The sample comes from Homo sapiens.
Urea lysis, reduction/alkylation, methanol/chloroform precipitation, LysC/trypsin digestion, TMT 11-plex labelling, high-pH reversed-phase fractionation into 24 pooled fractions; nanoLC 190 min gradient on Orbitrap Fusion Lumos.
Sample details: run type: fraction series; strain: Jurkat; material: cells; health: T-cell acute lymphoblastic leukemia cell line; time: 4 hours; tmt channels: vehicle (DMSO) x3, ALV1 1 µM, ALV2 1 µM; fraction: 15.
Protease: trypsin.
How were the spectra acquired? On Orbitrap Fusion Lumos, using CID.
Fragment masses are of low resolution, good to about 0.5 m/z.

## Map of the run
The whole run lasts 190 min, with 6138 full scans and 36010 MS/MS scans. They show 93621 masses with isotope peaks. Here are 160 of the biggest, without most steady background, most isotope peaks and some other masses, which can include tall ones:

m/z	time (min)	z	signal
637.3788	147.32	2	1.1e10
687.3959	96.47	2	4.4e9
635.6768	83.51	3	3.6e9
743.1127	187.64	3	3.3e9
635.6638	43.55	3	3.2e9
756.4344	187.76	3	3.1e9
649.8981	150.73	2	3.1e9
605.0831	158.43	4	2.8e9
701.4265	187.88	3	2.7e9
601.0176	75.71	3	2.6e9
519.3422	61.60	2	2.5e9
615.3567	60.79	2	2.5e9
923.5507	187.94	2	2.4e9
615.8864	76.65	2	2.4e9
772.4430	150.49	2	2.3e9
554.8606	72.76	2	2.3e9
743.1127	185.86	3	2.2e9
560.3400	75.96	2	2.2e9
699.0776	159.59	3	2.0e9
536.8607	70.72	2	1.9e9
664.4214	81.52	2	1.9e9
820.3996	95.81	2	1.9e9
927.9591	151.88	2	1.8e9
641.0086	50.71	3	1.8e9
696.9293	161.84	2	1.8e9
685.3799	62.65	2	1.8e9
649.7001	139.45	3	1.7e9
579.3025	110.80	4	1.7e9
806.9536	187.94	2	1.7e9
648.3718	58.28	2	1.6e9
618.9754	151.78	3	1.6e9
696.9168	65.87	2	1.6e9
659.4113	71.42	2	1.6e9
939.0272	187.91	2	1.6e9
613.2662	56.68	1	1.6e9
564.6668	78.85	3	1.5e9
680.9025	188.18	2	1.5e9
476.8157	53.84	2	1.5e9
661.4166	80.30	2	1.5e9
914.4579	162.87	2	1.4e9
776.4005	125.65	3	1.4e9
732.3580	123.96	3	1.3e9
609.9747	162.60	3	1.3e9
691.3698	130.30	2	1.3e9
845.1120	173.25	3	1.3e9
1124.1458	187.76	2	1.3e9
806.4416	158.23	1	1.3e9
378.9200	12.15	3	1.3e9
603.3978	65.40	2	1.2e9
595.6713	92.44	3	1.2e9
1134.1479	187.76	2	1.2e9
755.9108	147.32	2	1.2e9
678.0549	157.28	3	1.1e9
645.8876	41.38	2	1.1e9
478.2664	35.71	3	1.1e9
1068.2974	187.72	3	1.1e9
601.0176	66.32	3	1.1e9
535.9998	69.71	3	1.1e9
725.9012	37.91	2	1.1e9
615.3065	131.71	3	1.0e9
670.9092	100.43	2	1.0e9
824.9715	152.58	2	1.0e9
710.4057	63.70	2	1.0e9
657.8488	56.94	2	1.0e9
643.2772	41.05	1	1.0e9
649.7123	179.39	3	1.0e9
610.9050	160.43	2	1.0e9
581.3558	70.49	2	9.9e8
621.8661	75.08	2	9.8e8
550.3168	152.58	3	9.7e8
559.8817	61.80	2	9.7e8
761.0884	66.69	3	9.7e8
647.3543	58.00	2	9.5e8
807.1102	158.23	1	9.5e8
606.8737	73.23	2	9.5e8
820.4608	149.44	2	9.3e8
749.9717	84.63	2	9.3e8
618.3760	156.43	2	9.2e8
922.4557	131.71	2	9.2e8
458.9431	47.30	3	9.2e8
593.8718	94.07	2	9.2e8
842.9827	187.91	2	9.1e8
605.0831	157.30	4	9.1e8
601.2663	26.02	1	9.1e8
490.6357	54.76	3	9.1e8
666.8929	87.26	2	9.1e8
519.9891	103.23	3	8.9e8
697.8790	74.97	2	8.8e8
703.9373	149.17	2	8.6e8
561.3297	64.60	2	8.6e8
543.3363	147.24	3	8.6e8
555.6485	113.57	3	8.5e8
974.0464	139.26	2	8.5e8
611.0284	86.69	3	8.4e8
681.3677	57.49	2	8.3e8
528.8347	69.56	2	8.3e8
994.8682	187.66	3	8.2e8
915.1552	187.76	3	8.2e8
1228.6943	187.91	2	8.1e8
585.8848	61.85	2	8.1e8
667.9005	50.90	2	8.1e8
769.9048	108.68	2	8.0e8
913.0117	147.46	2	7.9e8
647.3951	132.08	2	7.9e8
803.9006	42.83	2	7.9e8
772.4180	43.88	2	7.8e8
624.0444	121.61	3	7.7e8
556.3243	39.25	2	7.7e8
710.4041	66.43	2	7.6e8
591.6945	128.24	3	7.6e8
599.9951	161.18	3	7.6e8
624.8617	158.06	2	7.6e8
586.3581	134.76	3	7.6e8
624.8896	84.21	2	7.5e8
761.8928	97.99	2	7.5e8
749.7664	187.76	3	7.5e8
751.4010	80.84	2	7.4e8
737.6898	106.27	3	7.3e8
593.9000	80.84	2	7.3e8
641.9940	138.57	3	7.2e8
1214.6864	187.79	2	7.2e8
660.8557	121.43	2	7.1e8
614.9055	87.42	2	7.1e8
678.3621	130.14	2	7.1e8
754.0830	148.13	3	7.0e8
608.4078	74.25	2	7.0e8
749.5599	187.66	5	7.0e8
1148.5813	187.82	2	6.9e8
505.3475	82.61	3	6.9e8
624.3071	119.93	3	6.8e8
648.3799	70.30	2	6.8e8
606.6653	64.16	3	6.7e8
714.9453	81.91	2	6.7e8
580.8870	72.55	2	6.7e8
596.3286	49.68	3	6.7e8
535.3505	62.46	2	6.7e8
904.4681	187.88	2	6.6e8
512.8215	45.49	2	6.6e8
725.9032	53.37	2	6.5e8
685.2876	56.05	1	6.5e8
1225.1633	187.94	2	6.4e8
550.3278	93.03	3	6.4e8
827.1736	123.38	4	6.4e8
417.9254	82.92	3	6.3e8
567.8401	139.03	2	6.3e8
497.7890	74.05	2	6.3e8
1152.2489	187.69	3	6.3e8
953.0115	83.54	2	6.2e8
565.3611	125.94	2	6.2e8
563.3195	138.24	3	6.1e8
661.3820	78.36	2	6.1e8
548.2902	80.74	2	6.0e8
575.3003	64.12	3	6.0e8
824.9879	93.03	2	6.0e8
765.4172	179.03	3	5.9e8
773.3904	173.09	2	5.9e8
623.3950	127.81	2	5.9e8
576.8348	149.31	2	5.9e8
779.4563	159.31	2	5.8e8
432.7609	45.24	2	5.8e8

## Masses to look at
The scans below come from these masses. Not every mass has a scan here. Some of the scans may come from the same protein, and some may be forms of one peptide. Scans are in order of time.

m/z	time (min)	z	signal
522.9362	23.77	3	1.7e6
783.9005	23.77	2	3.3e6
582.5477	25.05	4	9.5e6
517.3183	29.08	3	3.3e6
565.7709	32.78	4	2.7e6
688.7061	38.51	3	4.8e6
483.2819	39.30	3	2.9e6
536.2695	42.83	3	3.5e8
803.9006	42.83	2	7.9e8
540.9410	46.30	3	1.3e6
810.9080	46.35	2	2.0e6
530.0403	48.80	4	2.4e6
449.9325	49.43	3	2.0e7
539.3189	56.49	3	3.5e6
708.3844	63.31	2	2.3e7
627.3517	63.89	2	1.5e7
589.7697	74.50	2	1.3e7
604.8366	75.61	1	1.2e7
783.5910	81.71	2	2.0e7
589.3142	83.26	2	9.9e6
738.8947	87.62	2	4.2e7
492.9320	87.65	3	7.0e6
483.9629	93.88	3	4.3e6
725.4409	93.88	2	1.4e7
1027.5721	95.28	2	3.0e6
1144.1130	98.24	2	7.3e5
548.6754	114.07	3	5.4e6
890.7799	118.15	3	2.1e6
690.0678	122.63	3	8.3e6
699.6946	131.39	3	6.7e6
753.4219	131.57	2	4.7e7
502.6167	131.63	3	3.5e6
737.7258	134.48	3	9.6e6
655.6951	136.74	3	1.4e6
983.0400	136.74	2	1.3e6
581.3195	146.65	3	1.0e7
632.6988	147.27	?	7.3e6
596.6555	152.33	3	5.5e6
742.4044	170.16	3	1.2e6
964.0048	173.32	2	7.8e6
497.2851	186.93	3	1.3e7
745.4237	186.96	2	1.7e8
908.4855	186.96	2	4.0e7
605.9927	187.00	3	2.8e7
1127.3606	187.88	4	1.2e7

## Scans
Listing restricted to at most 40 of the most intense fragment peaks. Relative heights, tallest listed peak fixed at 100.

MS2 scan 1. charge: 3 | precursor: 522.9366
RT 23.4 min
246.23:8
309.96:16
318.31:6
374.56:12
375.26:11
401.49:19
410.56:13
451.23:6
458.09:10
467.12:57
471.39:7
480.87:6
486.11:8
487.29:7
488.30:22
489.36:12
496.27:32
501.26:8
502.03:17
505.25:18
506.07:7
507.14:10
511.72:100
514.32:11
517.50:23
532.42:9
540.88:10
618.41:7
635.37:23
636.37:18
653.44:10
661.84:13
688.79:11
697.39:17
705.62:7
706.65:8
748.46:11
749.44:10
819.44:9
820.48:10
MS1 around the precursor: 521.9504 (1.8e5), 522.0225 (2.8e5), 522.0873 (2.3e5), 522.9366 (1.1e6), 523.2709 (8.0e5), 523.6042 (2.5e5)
Annotated peaks:
y2	246.23
y5++	318.31
b5-H2O++	401.49
b5++	410.56
b6++	467.12
b2	471.39
y4	488.30
b3	618.41
y5	635.37
b4	705.62
y6	748.46
b5	819.44
First choice: [TMT6plex]-IQM[Oxidation]SNLM[Oxidation]NQAR
Certainty: 0.99
Next best: n/a
From: V-type proton ATPase subunit E 1 (ATP6V1E1, P36543)

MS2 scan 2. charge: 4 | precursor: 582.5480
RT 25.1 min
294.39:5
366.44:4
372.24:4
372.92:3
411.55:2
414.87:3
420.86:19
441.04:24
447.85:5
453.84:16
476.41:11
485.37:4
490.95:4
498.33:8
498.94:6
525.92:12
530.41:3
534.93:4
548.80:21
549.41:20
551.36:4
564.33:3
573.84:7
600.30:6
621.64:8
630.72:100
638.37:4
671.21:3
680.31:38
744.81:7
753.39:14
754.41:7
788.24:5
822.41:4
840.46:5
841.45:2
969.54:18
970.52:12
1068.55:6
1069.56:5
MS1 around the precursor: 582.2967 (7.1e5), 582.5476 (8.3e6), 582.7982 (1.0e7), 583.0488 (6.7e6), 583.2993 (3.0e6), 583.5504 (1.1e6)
Annotated peaks:
y5++	372.24
y9+++ or b6++	420.86
y6++	441.04
y10+++	453.84
y7++	498.33
y12+++ or b8-H2O++	525.92
y3	530.41
b8++	534.93
y8++	548.80
b3	551.36
y9-H2O++	621.64
y9++	630.72
b4	638.37
y10++	680.31
b5	753.39
b5 isotope	754.41
y12++	788.24
b6-H2O	822.41
b6	840.46
b6 isotope	841.45
b7	969.54
b7 isotope	970.52
b8	1068.55
b8 isotope	1069.56
First choice: [TMT6plex]-GYTSDSEVYTDHGRPGK[TMT6plex]
Certainty: 0.99
Next best: n/a
From: Golgi-specific brefeldin A-resistance guanine nucleotide exchange factor 1 (GBF1, Q92538)

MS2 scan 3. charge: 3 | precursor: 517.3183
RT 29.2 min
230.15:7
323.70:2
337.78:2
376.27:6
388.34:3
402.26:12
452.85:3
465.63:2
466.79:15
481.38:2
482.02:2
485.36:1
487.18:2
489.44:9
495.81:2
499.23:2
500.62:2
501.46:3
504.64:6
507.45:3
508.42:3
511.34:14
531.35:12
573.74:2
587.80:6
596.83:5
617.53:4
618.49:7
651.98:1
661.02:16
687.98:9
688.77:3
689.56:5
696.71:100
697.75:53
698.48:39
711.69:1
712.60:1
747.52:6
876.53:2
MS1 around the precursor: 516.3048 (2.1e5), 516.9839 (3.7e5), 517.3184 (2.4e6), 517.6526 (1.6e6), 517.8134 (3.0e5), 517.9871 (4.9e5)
Annotated peaks:
b2++	337.78
y1	376.27
b3++	402.26
b4++	466.79
y2	489.44
prec-H2O+++	511.34
b5++	531.35
b6++	587.80
y6++	617.53
y3	618.49
y4	747.52
y5	876.53
First choice: [TMT6plex]-SK[TMT6plex]EEELK[TMT6plex]
Certainty: 0.99
Next best: n/a
From: Kinectin (KTN1, Q86UP2) (or a close relative)

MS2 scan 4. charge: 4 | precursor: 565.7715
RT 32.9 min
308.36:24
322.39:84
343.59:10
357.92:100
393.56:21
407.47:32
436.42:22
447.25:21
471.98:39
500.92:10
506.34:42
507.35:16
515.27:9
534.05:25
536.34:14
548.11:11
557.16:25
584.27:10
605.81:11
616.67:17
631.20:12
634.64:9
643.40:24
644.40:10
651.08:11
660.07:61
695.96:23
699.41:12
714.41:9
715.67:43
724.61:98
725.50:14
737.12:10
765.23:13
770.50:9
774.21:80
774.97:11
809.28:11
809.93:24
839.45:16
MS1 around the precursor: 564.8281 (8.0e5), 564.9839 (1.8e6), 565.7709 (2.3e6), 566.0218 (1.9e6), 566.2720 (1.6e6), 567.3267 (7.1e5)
Annotated peaks:
b3++	322.39
b4++ or y10+++	357.92
b5++	407.47
y8++	436.42
y4	447.25
b6++	471.98
y9++	500.92
b2	506.34
b2 isotope	507.35
b7++	515.27
y10++	536.34
y5	584.27
y11++	616.67
b9++	631.20
b3	643.40
b3 isotope	644.40
y12++	660.07
y6	699.41
b4	714.41
y13++	724.61
b11-H2O++	737.12
y7	770.50
y14++	774.21
y15++	809.28
First choice: [TMT6plex]-IYHAVESC[Carbamidomethyl]AETADHSGQR
Certainty: 0.99
Next best: n/a
From: Poly(ADP-ribose) glycohydrolase (PARG, Q86W56)

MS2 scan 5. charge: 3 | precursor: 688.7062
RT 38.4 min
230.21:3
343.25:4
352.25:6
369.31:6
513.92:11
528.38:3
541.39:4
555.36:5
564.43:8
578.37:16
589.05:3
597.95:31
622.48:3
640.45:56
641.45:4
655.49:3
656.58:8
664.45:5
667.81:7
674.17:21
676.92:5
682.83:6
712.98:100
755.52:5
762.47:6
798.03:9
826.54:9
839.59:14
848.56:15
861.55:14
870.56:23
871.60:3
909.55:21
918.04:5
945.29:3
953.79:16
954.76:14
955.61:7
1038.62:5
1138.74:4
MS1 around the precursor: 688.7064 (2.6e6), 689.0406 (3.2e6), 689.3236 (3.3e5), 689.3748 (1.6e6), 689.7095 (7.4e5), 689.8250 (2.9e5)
Annotated peaks:
b1	343.25
y3-NH3	352.25
y3	369.31
b7++	513.92
b3	528.38
y5	541.39
b8++	578.37
y11-H2O++	589.05
y11++	597.95
y6-H2O	622.48
y6	640.45
y6 isotope	641.45
b4	656.58
prec-H2O+++	682.83
b11++	712.98
b12++	762.47
b13++	798.03
b14-H2O++	839.59
b14++	848.56
y16++	861.55
b6	870.56
b6 isotope	871.60
y9	909.55
y10	1038.62
b8-NH3	1138.74
First choice: [TMT6plex]-IGQQVDREPGDVATPPR
Certainty: 0.99
Next best: n/a
From: Origin recognition complex subunit 6 (ORC6, Q9Y5N6)

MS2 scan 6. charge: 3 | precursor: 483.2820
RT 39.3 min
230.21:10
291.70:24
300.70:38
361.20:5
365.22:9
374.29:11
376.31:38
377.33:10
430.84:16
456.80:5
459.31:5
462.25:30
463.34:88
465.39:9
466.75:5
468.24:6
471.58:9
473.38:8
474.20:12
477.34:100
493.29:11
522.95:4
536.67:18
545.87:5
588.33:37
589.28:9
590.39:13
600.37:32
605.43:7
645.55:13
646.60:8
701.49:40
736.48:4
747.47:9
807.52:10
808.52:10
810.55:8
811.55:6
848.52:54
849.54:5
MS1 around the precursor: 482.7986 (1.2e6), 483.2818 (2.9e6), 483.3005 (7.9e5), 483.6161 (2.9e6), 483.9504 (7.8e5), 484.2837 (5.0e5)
Annotated peaks:
b2++	230.21
y3++	300.70
y4-H2O++	365.22
y4++	374.29
y1	376.31
y1 isotope	377.33
y5++	430.84
b2	459.31
y2	463.34
prec-H2O+++	477.34
b6++	493.29
b7++	536.67
b3	588.33
b3 isotope	589.28
y3	600.37
b4	701.49
y4	747.47
b5	848.52
b5 isotope	849.54
First choice: [TMT6plex]-TQEIFHSK[TMT6plex]
Certainty: 0.99
Next best: n/a
From: Retinoic acid-induced protein 1 (RAI1, Q7Z5J4)

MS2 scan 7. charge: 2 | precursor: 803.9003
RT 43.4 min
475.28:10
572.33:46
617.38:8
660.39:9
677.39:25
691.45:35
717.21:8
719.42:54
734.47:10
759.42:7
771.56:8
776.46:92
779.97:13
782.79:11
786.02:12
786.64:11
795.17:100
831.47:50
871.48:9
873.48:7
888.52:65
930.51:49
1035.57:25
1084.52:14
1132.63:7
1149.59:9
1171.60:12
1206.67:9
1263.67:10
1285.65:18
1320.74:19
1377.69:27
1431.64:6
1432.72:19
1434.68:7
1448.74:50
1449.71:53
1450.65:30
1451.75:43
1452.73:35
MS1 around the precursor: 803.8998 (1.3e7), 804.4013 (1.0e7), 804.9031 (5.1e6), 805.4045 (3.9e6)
Annotated peaks:
b5	572.33
y6-NH3	660.39
y6	677.39
a6	691.45
b6	719.42
y7	734.47
b7-NH3	759.42
b7	776.46
prec-H2O++	795.17
y8	831.47
y9-NH3	871.48
b8	873.48
y9	888.52
b9	930.51
y10	1035.57
b11	1084.52
y11-NH3	1132.63
y11	1149.59
b12	1171.60
y12	1206.67
y13	1263.67
b13	1285.65
y14	1320.74
b14	1432.72
First choice: [TMT6plex]-GGGGNFGPGPGSNFR
Certainty: 0.99
Next best: n/a
From: Heterogeneous nuclear ribonucleoproteins A2/B1 (HNRNPA2B1, P22626)

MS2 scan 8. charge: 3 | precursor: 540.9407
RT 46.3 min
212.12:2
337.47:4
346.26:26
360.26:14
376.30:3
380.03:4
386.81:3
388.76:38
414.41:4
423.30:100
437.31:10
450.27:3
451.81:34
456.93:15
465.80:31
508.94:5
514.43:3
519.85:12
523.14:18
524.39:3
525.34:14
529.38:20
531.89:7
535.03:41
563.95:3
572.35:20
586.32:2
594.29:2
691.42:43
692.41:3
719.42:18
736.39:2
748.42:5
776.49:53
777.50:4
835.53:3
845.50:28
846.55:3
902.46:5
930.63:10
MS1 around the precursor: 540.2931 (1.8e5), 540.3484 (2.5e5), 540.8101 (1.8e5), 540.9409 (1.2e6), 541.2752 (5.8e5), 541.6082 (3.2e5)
Relative to scan 7, the neutral mass is about 14.01 Da heavier. The peaks in common include that scan's b5, b6, b7 and b9. Moved by the same mass: scan 7's y6 to 691.42, y7 to 748.42, y8 to 845.50, y9 to 902.46.
Annotated peaks:
y6++	346.26
b6++	360.26
b7++	388.76
y8-H2O++	414.41
y8++	423.30
b8++	437.31
y3	450.27
y9++	451.81
b9-H2O++	456.93
b9++	465.80
b10++	514.43
y10++	525.34
prec-H2O+++	535.03
b5	572.35
b12++	586.32
y5	594.29
y6	691.42
y6 isotope	692.41
b6	719.42
y7	748.42
b7	776.49
b7 isotope	777.50
y8	845.50
y8 isotope	846.55
y9	902.46
b9	930.63
First choice: [TMT6plex]-GGGGNFGPGPGSNFR[Methyl]
Certainty: 0.85
Next best: other 0.15
From: Heterogeneous nuclear ribonucleoproteins A2/B1 (HNRNPA2B1, P22626)

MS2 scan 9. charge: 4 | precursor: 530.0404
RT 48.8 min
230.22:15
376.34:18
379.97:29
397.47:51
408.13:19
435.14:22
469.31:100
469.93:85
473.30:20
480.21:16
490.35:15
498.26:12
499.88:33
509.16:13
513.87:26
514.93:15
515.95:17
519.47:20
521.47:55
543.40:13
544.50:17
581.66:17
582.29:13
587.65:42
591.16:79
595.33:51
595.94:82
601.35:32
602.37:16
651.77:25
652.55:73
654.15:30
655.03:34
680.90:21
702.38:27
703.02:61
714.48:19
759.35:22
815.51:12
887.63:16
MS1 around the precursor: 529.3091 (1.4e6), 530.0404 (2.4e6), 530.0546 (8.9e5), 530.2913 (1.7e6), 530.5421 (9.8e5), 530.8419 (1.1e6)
Annotated peaks:
y1	376.34
y7+++	397.47
y8+++	435.14
b2	473.30
b8++	591.16
y7++	595.33
b3	601.35
b3 isotope	602.37
y8++	651.77
y3	652.55
y9++	702.38
b4	714.48
y10++	759.35
b5	815.51
y12++	887.63
First choice: [TMT6plex]-NEQLTLHDERFEK[TMT6plex]
Certainty: 0.99
Next best: n/a
From: Protein LTV1 homolog (LTV1, Q96GA3)

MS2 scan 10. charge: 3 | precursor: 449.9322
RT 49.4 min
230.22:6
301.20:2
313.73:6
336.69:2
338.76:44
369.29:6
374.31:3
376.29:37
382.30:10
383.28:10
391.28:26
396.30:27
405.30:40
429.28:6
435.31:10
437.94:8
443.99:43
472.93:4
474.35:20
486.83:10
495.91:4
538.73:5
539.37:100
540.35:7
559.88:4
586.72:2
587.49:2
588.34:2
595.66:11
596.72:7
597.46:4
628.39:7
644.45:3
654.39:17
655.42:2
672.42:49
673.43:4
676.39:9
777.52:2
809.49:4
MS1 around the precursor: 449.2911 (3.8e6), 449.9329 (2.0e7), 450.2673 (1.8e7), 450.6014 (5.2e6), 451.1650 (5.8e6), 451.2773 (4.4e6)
Annotated peaks:
b4++	336.69
y3++	338.76
y1	376.29
b5-H2O++	396.30
b5++	405.30
y5++	437.94
prec-H2O+++	443.99
b2	474.35
b6++	486.83
y2	539.37
y2 isotope	540.35
b4-H2O	654.39
b4-H2O isotope	655.42
b4	672.42
b4 isotope	673.43
y3	676.39
y4	777.52
b5	809.49
First choice: [TMT6plex]-PFPTHYK[TMT6plex]
Certainty: 0.99
Next best: n/a
From: Poly(ADP-ribose) glycohydrolase (PARG, Q86W56)

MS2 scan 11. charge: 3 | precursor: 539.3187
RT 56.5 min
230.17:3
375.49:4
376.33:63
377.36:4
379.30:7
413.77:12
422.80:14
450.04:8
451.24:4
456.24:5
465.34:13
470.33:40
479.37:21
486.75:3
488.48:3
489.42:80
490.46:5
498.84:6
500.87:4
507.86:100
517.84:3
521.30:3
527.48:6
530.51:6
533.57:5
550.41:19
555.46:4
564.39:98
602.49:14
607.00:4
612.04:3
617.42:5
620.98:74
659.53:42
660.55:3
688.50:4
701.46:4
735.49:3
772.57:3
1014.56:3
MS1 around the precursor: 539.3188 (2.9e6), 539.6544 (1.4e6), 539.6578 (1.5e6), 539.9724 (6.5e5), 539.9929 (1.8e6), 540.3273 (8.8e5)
Annotated peaks:
y1	376.33
y1 isotope	377.36
b5++	379.30
b6-H2O++	413.77
b6++	422.80
b7-H2O++	470.33
b7++	479.37
y2	489.42
y2 isotope	490.46
b8-H2O++	498.84
b8++	507.86
prec-H2O+++	533.57
b9++	564.39
y3	602.49
b10++	620.98
y4	659.53
y4 isotope	660.55
y5	772.57
b8	1014.56
First choice: [TMT6plex]-SHSSESLGILK[TMT6plex]
Certainty: 0.99
Next best: n/a
From: NGFI-A-binding protein 1 (NAB1, Q13506)

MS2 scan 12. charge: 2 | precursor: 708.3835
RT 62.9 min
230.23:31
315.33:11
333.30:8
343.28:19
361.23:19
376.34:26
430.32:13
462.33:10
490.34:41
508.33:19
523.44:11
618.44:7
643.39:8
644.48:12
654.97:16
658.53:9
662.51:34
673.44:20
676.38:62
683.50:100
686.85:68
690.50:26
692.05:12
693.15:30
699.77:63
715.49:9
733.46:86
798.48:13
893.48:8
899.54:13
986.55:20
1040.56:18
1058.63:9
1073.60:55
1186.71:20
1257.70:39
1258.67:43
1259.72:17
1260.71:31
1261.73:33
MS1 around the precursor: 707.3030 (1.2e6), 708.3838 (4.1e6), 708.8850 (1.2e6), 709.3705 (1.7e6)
Annotated peaks:
a1	315.33
y3-H2O++	333.30
b1	343.28
y1	376.34
b2	430.32
y2	523.44
b4	618.44
y3	683.50
prec-H2O++	699.77
b5-H2O	715.49
b5	733.46
y4	798.48
b6	893.48
y5	899.54
y6	986.55
b7	1040.56
y7	1073.60
First choice: [TMT6plex]-LSSTDC[Carbamidomethyl]FK[TMT6plex]
Certainty: 0.99
Next best: n/a
From: Retinoic acid-induced protein 1 (RAI1, Q7Z5J4)

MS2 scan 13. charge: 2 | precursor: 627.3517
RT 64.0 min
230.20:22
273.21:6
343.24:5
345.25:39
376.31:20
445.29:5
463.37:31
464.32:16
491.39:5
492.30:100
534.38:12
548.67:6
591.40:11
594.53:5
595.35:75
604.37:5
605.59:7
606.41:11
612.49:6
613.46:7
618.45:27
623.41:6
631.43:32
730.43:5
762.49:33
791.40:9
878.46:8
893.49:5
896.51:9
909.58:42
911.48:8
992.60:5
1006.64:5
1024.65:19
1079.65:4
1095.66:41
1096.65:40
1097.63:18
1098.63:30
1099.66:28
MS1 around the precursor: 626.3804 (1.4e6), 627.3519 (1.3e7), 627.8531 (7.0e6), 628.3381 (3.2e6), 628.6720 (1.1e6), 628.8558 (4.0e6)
Annotated peaks:
b1	345.25
y1	376.31
y2-H2O	445.29
y2	463.37
b2	492.30
y3	534.38
a3	595.35
y4-H2O	613.46
prec-H2O++	618.45
b3	623.41
y4	631.43
y5	762.49
b5	791.40
b6	878.46
y6	909.58
First choice: [TMT6plex]-DFMPASK[TMT6plex]
Certainty: 0.99
Next best: n/a
From: Telomerase-binding protein EST1A (SMG6, Q86US8)

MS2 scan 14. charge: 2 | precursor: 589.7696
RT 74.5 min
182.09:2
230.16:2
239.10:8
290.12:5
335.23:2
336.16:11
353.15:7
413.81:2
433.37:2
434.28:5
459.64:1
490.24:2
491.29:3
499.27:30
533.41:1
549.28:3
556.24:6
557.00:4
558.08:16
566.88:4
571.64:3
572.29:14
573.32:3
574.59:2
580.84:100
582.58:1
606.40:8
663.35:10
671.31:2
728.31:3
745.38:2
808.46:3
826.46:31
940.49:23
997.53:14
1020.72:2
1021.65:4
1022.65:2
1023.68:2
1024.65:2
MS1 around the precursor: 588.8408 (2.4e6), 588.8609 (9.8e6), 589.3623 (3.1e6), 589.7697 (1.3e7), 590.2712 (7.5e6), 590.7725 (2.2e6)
Annotated peaks:
y1	182.09
y2	239.10
y3-NH3	336.16
y3	353.15
b2	434.28
b3	491.29
y5-NH3	556.24
prec-H2O++	580.84
b4	606.40
b5	663.35
y7-NH3	728.31
b6-H2O	808.46
b6	826.46
b7	940.49
b8	997.53
First choice: [TMT6plex]-GFGDGYNGY
Certainty: 0.99
Next best: n/a
From: Heterogeneous nuclear ribonucleoproteins A2/B1 (HNRNPA2B1, P22626)

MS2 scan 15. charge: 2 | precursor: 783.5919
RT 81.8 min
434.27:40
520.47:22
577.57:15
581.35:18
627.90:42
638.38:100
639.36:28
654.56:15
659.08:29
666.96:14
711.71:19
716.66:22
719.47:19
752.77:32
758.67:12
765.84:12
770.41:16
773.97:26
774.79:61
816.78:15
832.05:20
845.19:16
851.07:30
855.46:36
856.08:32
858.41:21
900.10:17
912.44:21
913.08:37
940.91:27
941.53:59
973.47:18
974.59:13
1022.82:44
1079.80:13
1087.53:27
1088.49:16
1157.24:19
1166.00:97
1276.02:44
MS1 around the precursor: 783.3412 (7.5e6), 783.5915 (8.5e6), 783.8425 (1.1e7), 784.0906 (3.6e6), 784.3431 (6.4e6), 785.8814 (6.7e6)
Annotated peaks: nothing assigned
First choice: not identified

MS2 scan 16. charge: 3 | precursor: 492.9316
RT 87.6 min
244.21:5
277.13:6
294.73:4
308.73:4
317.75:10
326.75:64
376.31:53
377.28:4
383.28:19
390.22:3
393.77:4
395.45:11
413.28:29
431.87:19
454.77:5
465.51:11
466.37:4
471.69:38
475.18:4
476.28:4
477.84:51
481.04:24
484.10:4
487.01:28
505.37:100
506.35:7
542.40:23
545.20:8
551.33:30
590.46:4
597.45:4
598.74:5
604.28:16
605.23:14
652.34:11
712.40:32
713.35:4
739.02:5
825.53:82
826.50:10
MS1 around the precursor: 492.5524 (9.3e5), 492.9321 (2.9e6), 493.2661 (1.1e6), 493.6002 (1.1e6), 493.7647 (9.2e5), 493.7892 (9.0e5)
Annotated peaks:
y3++	326.75
y1	376.31
y4++	383.28
b5++	413.28
y5-H2O++	431.87
b6-H2O++	477.84
y2	505.37
y2 isotope	506.35
b3	597.45
y3	652.34
b4	712.40
b4 isotope	713.35
b5	825.53
b5 isotope	826.50
First choice: [TMT6plex]-FYGDLM[Oxidation]EK[TMT6plex]
Certainty: 0.99
Next best: n/a
From: Probable ATP-dependent RNA helicase DDX23 (DDX23, Q9BUQ8)

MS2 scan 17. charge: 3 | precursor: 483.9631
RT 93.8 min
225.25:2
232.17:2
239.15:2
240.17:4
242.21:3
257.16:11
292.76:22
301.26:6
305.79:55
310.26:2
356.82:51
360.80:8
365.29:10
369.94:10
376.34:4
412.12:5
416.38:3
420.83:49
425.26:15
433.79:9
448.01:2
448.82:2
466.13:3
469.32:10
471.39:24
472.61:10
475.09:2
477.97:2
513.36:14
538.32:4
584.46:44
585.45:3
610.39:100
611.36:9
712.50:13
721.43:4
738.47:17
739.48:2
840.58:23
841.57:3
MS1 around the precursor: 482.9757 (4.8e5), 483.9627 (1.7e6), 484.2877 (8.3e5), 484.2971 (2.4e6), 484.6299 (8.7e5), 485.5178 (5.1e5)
Annotated peaks:
y2	232.17
y5++	257.16
b4++	292.76
b1	301.26
y6++	305.79
b5++	356.82
y7++	369.94
y4	416.38
b6++	420.83
y8++	433.79
b7++	469.32
b3	471.39
y5	513.36
b4	584.46
b4 isotope	585.45
y6	610.39
y6 isotope	611.36
b5	712.50
y7-NH3	721.43
y7	738.47
y7 isotope	739.48
b6	840.58
b6 isotope	841.57
First choice: [TMT6plex]-AGLLQQPPALGR
Certainty: 0.99
Next best: n/a
From: Transcription factor E2F3 (E2F3, O00716)

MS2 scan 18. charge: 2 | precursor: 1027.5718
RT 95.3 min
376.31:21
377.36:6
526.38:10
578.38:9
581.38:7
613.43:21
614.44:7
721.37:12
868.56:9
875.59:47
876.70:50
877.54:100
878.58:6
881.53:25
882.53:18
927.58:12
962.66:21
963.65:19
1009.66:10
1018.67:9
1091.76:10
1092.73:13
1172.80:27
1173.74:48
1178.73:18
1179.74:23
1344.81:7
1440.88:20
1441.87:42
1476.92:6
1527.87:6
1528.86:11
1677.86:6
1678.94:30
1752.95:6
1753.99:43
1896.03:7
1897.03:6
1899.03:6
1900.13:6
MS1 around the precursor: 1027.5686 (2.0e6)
Annotated peaks:
y1	376.31
y1 isotope	377.36
b4	526.38
y3	578.38
b5	613.43
b5 isotope	614.44
y12++	721.37
y6	875.59
y16++	876.70
b8	881.53
b8 isotope	882.53
y7	962.66
b10	1091.76
y9	1172.80
b11	1178.73
b13-H2O	1344.81
y12	1440.88
y13	1527.87
b16	1677.86
y16	1752.95
First choice: [TMT6plex]-APGASPGNPLSPSLSDK[TMT6plex] selected as M+1
Certainty: 0.85
Next best: [TMT6plex]-APGASPGN[Deamidated]PLSPSLSDK[TMT6plex] 0.15
From: Retinoic acid-induced protein 1 (RAI1, Q7Z5J4)

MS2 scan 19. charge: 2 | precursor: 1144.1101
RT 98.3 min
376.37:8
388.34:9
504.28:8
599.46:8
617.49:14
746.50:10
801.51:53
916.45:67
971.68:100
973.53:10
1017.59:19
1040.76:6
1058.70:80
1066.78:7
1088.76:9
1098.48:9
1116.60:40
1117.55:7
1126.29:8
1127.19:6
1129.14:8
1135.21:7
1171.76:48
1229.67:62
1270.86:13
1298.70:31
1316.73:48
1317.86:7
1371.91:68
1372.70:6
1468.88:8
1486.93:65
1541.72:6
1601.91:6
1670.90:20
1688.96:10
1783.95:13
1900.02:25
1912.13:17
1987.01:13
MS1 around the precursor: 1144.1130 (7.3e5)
Annotated peaks:
y1	376.37
b2	388.34
y2	504.28
b4 or y3-H2O	599.46
y3	617.49
y4	746.50
b6	801.51
b7	916.45
y6	971.68
b8	1017.59
y7-H2O	1040.76
y7	1058.70
b9-H2O	1098.48
b9	1116.60
b9 isotope	1117.55
prec-H2O++	1135.21
y8	1171.76
b10	1229.67
y9	1270.86
b11-H2O	1298.70
b11	1316.73
b11 isotope	1317.86
y10	1371.91
y11-H2O	1468.88
y11	1486.93
b13	1541.72
y12	1601.91
b14	1670.90
y13	1688.96
b15	1783.95
y15	1900.02
b16	1912.13
y16	1987.01
First choice: [TMT6plex]-ASPNSDDTVLSPQELQK[TMT6plex]
Certainty: 0.99
Next best: n/a
From: Armadillo repeat-containing X-linked protein 3 (ARMCX3, Q9UH62)

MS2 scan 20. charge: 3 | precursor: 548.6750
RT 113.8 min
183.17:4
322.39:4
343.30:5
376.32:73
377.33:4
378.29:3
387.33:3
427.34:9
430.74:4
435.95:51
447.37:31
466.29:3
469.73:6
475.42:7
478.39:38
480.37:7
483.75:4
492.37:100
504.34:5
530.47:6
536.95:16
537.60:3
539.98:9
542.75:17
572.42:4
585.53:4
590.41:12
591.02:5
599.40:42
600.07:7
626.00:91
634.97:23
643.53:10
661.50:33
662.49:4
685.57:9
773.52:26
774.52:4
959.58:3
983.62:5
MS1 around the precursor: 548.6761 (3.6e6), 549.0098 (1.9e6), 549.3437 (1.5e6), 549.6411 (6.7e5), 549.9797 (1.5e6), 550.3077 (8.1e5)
Annotated peaks:
y1	376.32
y1 isotope	377.33
b6++	387.33
b7++	435.95
y2	447.37
b8++	492.37
y3-H2O	530.47
y8++	536.95
b9-H2O++	539.98
prec-H2O+++	542.75
b10-H2O++	590.41
b10++	599.40
b11-H2O++	626.00
b11++	634.97
y4-H2O	643.53
y4	661.50
y4 isotope	662.49
b6	773.52
b8	983.62
First choice: [TMT6plex]-SLAASNPILTAK[TMT6plex]
Certainty: 0.99
Next best: n/a
From: Telomerase-binding protein EST1A (SMG6, Q86US8)

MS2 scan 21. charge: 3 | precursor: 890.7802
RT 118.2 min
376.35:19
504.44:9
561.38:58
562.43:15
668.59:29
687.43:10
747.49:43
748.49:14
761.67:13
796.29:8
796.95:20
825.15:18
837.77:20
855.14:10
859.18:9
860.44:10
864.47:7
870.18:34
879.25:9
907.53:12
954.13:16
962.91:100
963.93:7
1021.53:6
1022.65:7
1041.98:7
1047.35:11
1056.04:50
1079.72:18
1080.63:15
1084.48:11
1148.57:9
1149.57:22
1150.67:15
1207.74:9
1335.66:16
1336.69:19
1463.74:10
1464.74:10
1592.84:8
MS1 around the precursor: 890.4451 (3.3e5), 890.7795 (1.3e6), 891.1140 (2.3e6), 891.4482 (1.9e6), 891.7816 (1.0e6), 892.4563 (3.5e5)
Annotated peaks:
y1	376.35
y2	504.44
y3	561.38
y3 isotope	562.43
y9++ or b9++	668.59
b4	687.43
y4	747.49
y4 isotope	748.49
y10++	761.67
b11++	796.29
b12++	825.15
b6	907.53
b14++	962.91
b7	1021.53
y6	1022.65
y7	1079.72
y7 isotope	1080.63
b16++	1084.48
b8	1149.57
b8 isotope	1150.67
y8	1207.74
b9 or y9	1335.66
b10	1463.74
b10 isotope	1464.74
First choice: [TMT6plex]-NQSQGYNQWQQGQFWGQK[TMT6plex]
Certainty: 0.99
Next best: n/a
From: Heterogeneous nuclear ribonucleoprotein U (HNRNPU, Q00839)

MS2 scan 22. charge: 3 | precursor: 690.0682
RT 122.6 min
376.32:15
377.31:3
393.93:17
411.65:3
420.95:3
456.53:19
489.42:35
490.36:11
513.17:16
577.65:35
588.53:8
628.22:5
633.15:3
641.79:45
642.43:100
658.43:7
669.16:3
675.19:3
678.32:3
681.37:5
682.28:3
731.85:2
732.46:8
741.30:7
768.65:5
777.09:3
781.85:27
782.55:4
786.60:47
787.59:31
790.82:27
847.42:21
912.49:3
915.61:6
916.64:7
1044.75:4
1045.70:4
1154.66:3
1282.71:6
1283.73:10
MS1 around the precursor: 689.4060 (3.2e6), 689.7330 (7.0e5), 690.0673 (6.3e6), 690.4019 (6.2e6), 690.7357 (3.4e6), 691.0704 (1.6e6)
Annotated peaks:
y1	376.32
y1 isotope	377.31
y5++	393.93
b5++	420.95
b6++	456.53
y2	489.42
y2 isotope	490.36
b7++	513.17
b8++	577.65
y3	588.53
b9++	641.79
b10-H2O++	681.37
y5-H2O	768.65
b12-H2O++ or b12-NH3++	781.85
y5	786.60
y5 isotope	787.59
b12++	790.82
b13++	847.42
y6	915.61
y7	1044.75
b9	1282.71
First choice: [TMT6plex]-C[Carbamidomethyl]LHSLALEEPTVIK[TMT6plex]
Certainty: 0.99
Next best: n/a
From: Sorting nexin-5 (SNX5, Q9Y5X3)

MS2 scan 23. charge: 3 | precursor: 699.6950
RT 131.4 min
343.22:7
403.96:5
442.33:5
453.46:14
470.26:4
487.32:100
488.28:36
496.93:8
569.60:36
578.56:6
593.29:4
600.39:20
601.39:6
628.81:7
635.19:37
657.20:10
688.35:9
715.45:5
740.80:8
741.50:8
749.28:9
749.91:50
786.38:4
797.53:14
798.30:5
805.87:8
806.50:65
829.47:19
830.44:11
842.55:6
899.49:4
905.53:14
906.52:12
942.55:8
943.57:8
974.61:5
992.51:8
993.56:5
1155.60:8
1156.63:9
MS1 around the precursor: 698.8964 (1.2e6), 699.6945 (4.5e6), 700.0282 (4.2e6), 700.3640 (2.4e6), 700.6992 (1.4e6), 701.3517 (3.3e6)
Annotated peaks:
b1	343.22
b2	442.33
b6++	453.46
y4-NH3	470.26
y4	487.32
y4 isotope	488.28
b7++	496.93
b8-H2O++	569.60
b8++	578.56
y5	600.39
y5 isotope	601.39
b9++	635.19
y6	715.45
b11++	749.28
b12++	805.87
b5	806.50
y7	829.47
y7 isotope	830.44
b6	905.53
y8	942.55
b7-H2O	974.61
b7	992.51
b7 isotope	993.56
b8	1155.60
First choice: [TMT6plex]-LVC[Carbamidomethyl]GM[Oxidation]VSYLNDLPSQR
Certainty: 0.99
Next best: n/a
From: Peroxisomal acyl-coenzyme A oxidase 1 (ACOX1, Q15067)

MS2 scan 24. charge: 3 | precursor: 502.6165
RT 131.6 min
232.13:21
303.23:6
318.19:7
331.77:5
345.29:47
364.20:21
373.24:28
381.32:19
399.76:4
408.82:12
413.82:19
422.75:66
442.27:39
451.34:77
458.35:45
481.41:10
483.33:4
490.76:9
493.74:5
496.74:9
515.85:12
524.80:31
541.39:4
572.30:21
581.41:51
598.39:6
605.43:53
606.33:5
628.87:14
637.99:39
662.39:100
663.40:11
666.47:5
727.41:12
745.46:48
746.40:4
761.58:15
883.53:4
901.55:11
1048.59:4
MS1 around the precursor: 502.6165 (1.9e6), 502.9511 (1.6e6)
Annotated peaks:
y2	232.13
y5++	303.23
y6++	331.77
y3	345.29
y7++	381.32
b6-H2O++	413.82
b6++	422.75
b7-H2O++	442.27
b7++	451.34
y4	458.35
y9++	483.33
prec-H2O+++	496.74
b8-H2O++	515.85
b8++	524.80
b3	541.39
b9-H2O++	572.30
b9++	581.41
b4	598.39
y5	605.43
y5 isotope	606.33
b10-H2O++	628.87
b10++	637.99
y6	662.39
y6 isotope	663.40
b11++	666.47
b5-H2O	727.41
b5	745.46
b5 isotope	746.40
y7	761.58
b7-H2O	883.53
b7	901.55
b8	1048.59
First choice: [TMT6plex]-VPDGM[Oxidation]VGFIIGR
Certainty: 0.99
Next best: n/a
From: Far upstream element-binding protein 1 (FUBP1, Q96AE4)

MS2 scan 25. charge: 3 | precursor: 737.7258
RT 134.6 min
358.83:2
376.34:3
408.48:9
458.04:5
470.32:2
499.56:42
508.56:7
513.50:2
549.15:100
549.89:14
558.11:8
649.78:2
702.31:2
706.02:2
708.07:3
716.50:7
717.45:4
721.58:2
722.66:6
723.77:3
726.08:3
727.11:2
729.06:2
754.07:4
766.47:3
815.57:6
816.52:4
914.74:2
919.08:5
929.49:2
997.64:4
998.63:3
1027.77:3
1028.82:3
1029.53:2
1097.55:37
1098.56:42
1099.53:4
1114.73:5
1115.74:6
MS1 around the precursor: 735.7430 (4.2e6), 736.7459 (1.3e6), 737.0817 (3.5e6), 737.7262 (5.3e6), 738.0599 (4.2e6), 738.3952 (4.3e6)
Annotated peaks:
b6++	408.48
b3-H2O	513.50
y9++ or b9-H2O++	549.15
b9++	558.11
b5	716.50
b5 isotope	717.45
y6	766.47
b6	815.57
y7	929.49
b8-H2O	997.64
y9	1097.55
b9	1114.73
First choice: [TMT6plex]-TVTNAVVTVPAYFNDSQR
Certainty: 0.90
Next best: n/a
From: Heat shock cognate 71 kDa protein (HSPA8, P11142)

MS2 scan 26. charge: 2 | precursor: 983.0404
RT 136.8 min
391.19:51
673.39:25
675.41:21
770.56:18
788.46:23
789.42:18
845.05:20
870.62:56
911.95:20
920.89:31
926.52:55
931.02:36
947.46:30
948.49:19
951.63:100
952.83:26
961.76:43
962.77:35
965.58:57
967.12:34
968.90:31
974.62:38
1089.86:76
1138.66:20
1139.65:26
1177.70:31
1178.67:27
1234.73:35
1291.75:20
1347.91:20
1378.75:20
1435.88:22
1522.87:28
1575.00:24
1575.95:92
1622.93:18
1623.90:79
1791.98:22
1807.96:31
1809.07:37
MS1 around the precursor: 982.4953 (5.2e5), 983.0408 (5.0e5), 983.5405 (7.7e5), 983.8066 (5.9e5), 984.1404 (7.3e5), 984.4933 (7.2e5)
Annotated peaks:
y3	391.19
b5	675.41
b6-H2O	770.56
b6	788.46
y11	1177.70
y11 isotope	1178.67
b14	1575.00
y16	1622.93
First choice: [TMT6plex]-LTSGSLSTSGILLDSER
Certainty: 0.90
Next best: n/a
From: DENN domain-containing protein 5A (DENND5A, Q6IQ26)

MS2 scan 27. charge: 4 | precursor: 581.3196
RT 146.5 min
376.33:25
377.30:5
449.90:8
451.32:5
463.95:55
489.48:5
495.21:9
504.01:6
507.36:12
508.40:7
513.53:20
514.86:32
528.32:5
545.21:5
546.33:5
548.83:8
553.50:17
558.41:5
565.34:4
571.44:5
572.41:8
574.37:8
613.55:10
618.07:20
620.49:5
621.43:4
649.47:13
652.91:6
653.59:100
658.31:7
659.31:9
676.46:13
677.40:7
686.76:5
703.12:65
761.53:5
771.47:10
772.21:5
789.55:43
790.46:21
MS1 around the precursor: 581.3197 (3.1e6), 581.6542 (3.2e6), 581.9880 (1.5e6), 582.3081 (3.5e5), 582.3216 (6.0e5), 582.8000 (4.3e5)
Annotated peaks: nothing assigned
First choice: unknown

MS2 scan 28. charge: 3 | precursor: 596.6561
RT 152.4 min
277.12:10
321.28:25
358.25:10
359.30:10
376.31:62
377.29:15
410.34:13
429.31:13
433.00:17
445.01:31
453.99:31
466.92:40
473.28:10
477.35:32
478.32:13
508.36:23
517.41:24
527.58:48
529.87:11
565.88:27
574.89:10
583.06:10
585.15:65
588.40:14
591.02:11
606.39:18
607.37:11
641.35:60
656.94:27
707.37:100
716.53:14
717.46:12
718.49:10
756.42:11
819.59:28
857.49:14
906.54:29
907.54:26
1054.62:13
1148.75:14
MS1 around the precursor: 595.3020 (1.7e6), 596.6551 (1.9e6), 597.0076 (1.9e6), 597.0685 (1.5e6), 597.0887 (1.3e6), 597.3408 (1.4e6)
Annotated peaks:
y1-H2O	358.25
b1 or y1-NH3	359.30
y1	376.31
y1 isotope	377.29
y5-H2O++	433.00
b6-H2O++	445.01
b6++	453.99
y2	477.35
y2 isotope	478.32
b7++	527.58
b8-H2O++	583.06
y3-H2O	588.40
prec-H2O+++	591.02
y3	606.39
b6	906.54
First choice: [TMT6plex]-ESLM[Oxidation]SLFEETK[TMT6plex]
Certainty: 0.75
Next best: other 0.25
From: Telomerase-binding protein EST1A (SMG6, Q86US8), if the peptide is right

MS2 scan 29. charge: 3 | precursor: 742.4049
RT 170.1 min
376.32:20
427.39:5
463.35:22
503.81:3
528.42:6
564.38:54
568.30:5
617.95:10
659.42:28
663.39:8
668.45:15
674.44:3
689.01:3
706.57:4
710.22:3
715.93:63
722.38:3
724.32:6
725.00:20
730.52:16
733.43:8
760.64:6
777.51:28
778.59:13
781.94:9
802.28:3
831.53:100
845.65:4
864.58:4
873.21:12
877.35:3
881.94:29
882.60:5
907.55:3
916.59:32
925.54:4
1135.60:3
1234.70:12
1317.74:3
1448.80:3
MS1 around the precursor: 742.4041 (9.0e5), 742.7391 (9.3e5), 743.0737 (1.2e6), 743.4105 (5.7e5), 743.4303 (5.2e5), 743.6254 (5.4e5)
Annotated peaks:
y1	376.32
y2	463.35
b6++	503.81
y3	564.38
b7++	568.30
b8++	617.95
b9-H2O++	659.42
y4	663.39
b9++	668.45
b10-H2O++	715.93
b10++	725.00
b4-H2O or y11-H2O++	730.52
y5	777.51
y5 isotope	778.59
b11++	781.94
b12++	831.53
b13-H2O++	873.21
b5	877.35
b13++	881.94
b14-H2O++	916.59
b7	1135.60
b8	1234.70
b9-H2O	1317.74
b10	1448.80
First choice: [TMT6plex]-FLEEEEEVTINVTSK[TMT6plex]
Certainty: 0.99
Next best: n/a
From: ATP-dependent RNA helicase DHX29 (DHX29, Q7Z478)

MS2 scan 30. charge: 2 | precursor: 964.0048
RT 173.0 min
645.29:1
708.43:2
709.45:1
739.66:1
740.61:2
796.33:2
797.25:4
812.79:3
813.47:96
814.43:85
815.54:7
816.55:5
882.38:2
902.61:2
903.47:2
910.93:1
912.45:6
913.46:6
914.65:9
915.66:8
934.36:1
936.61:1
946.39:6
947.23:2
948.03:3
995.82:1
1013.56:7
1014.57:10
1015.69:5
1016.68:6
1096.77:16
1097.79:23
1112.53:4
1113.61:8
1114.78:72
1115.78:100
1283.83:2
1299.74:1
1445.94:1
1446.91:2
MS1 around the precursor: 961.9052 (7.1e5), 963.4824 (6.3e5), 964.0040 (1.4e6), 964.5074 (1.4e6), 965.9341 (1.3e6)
Against scan 25, the neutral mass is about 284.16 Da lighter. Shared peaks include that scan's b6 and b9. Moved by the same mass: that scan's y7 to 645.29 (y5 here), y9 to 813.47 (y7 here).
Annotated peaks:
y5	645.29
y7	813.47
b6	815.54
b6 isotope	816.55
y8	912.45
b7	914.65
y9	1013.56
b8	1015.69
b9-H2O	1096.77
b9-NH3	1097.79
y10	1112.53
b9	1114.78
b12	1445.94
First choice: [TMT6plex]-TVTNAVVTVPAYFNDS
Certainty: 0.90
Next best: n/a
From: Heat shock cognate 71 kDa protein (HSPA8, P11142)

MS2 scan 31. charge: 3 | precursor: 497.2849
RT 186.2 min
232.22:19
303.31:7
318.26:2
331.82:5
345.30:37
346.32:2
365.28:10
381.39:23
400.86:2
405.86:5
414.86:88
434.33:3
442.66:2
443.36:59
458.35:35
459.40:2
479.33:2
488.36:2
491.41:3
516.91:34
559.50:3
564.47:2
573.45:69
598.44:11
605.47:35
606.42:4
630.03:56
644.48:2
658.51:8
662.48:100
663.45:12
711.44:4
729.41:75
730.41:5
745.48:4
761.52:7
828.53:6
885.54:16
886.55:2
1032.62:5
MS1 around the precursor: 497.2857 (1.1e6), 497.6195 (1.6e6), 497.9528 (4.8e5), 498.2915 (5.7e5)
Compared with scan 24, this peptide measures about 15.99 Da lighter. Recurring here: that scan's y3, y4, y5, y5++, y6, y6++, y7 and y7++. Shifted by that mass, divided by the ion's charge: that scan's b5 to 729.41, b6++ to 414.86, b7 to 885.54, b7++ to 443.36, b8 to 1032.62.
Annotated peaks:
y2	232.22
y5++	303.31
y6++	331.82
y3	345.30
b5++	365.28
y7++	381.39
b6-H2O++	405.86
b6++	414.86
b7-H2O++	434.33
b7++	443.36
y4	458.35
y4 isotope	459.40
prec-H2O+++	491.41
b8++	516.91
b9-H2O++	564.47
b9++	573.45
b4	598.44
y5	605.47
y5 isotope	606.42
b10++	630.03
b11++	658.51
y6	662.48
y6 isotope	663.45
b5-H2O	711.44
b5	729.41
b5 isotope	730.41
y7	761.52
b6	828.53
b7	885.54
b7 isotope	886.55
b8	1032.62
First choice: [TMT6plex]-VPDGMVGFIIGR
Certainty: 0.99
Next best: n/a
From: Far upstream element-binding protein 1 (FUBP1, Q96AE4)

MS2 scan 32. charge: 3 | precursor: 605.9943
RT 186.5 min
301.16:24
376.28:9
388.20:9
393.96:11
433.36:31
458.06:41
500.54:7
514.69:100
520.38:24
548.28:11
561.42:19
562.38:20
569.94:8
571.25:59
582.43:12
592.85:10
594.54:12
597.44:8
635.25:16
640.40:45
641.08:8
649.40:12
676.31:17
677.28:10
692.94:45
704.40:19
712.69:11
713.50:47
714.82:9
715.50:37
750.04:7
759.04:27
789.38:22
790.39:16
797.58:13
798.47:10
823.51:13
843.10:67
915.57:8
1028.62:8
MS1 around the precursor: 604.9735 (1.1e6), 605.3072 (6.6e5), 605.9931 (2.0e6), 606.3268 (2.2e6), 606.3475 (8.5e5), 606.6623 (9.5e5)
Annotated peaks:
y3	301.16
y4	388.20
b5++	393.96
b7++	514.69
y5	548.28
b3	561.42
b8++	571.25
b9++	635.25
b4-H2O	640.40
y6	676.31
b10++	714.82
y7	789.38
First choice: [TMT6plex]-LFAPQQILQC[Carbamidomethyl]SPAN
Certainty: 0.90
Next best: n/a
From: Thymidine kinase, cytosolic (TK1, P04183)

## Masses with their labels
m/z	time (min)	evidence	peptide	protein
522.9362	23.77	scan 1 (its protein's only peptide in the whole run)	[TMT6plex]-IQM[Oxidation]SNLM[Oxidation]NQAR	ATP6V1E1 (rests on one peptide)
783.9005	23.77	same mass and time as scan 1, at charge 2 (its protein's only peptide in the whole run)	[TMT6plex]-IQM[Oxidation]SNLM[Oxidation]NQAR	ATP6V1E1 (rests on one peptide)
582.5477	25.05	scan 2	[TMT6plex]-GYTSDSEVYTDHGRPGK[TMT6plex]	GBF1
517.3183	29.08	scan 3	[TMT6plex]-SK[TMT6plex]EEELK[TMT6plex]	KTN1 (or a close relative)
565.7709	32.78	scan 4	[TMT6plex]-IYHAVESC[Carbamidomethyl]AETADHSGQR	PARG
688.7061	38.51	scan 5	[TMT6plex]-IGQQVDREPGDVATPPR	ORC6
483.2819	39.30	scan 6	[TMT6plex]-TQEIFHSK[TMT6plex]	RAI1
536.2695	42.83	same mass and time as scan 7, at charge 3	[TMT6plex]-GGGGNFGPGPGSNFR	HNRNPA2B1
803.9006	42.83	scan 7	[TMT6plex]-GGGGNFGPGPGSNFR	HNRNPA2B1
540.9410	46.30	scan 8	[TMT6plex]-GGGGNFGPGPGSNFR[Methyl]	HNRNPA2B1
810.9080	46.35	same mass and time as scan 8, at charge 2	[TMT6plex]-GGGGNFGPGPGSNFR[Methyl]	HNRNPA2B1
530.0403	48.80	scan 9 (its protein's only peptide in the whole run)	[TMT6plex]-NEQLTLHDERFEK[TMT6plex]	LTV1 (rests on one peptide)
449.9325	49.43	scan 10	[TMT6plex]-PFPTHYK[TMT6plex]	PARG
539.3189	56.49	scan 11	[TMT6plex]-SHSSESLGILK[TMT6plex]	NAB1
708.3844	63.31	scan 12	[TMT6plex]-LSSTDC[Carbamidomethyl]FK[TMT6plex]	RAI1
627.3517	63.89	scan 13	[TMT6plex]-DFMPASK[TMT6plex]	SMG6
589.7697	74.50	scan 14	[TMT6plex]-GFGDGYNGY	HNRNPA2B1
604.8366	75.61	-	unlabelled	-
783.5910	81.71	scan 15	unlabelled	-
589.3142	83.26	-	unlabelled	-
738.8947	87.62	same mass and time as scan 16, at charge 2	[TMT6plex]-FYGDLM[Oxidation]EK[TMT6plex]	DDX23
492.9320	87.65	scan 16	[TMT6plex]-FYGDLM[Oxidation]EK[TMT6plex]	DDX23
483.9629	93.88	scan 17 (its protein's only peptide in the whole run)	[TMT6plex]-AGLLQQPPALGR	E2F3 (rests on one peptide)
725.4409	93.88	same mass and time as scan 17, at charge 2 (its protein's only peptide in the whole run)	[TMT6plex]-AGLLQQPPALGR	E2F3 (rests on one peptide)
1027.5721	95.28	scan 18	[TMT6plex]-APGASPGNPLSPSLSDK[TMT6plex] selected as M+1	RAI1
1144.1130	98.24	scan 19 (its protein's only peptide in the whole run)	[TMT6plex]-ASPNSDDTVLSPQELQK[TMT6plex]	ARMCX3 (rests on one peptide)
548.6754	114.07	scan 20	[TMT6plex]-SLAASNPILTAK[TMT6plex]	SMG6
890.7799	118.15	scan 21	[TMT6plex]-NQSQGYNQWQQGQFWGQK[TMT6plex]	HNRNPU
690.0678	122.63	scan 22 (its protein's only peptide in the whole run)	[TMT6plex]-C[Carbamidomethyl]LHSLALEEPTVIK[TMT6plex]	SNX5 (rests on one peptide)
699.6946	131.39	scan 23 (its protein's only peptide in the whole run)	[TMT6plex]-LVC[Carbamidomethyl]GM[Oxidation]VSYLNDLPSQR	ACOX1 (rests on one peptide)
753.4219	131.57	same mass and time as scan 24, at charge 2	[TMT6plex]-VPDGM[Oxidation]VGFIIGR	FUBP1
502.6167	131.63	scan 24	[TMT6plex]-VPDGM[Oxidation]VGFIIGR	FUBP1
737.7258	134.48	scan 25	[TMT6plex]-TVTNAVVTVPAYFNDSQR	HSPA8
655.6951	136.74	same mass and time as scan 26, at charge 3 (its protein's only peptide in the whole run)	[TMT6plex]-LTSGSLSTSGILLDSER	DENND5A (rests on one peptide)
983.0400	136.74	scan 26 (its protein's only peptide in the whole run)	[TMT6plex]-LTSGSLSTSGILLDSER	DENND5A (rests on one peptide)
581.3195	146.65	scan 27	unlabelled	-
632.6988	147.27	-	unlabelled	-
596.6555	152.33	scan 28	[TMT6plex]-ESLM[Oxidation]SLFEETK[TMT6plex] (uncertain)	SMG6, if the peptide is right
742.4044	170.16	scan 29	[TMT6plex]-FLEEEEEVTINVTSK[TMT6plex]	DHX29
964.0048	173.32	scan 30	[TMT6plex]-TVTNAVVTVPAYFNDS	HSPA8
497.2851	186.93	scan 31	[TMT6plex]-VPDGMVGFIIGR	FUBP1
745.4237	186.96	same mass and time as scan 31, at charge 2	[TMT6plex]-VPDGMVGFIIGR	FUBP1
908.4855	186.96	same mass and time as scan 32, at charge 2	[TMT6plex]-LFAPQQILQC[Carbamidomethyl]SPAN	TK1
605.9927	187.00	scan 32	[TMT6plex]-LFAPQQILQC[Carbamidomethyl]SPAN	TK1
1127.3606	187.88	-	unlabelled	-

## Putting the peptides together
- Scans 4 and 10: 2 peptides of Poly(ADP-ribose) glycohydrolase (PARG, Q86W56). These scans cover residues 497-503 and 956-973 of its 976 residues.
- Scans 6, 12 and 18: 3 peptides of Retinoic acid-induced protein 1 (RAI1, Q7Z5J4). These scans cover residues 1152-1159, 1348-1364 and 1418-1425 of its 1906 residues.
- Scans 7, 8 and 14: 2 peptides of Heterogeneous nuclear ribonucleoproteins A2/B1 (HNRNPA2B1, P22626). These scans cover residues 214-228 and 239-247 of its 353 residues.
- Scans 13 and 20: 2 peptides of Telomerase-binding protein EST1A (SMG6, Q86US8). These scans cover residues 792-803 and 1370-1376 of its 1419 residues. Scan 28 may belong here too.
- Scans 25 and 30: 2 peptides of Heat shock cognate 71 kDa protein (HSPA8, P11142). These scans cover residues 138-155 of its 646 residues.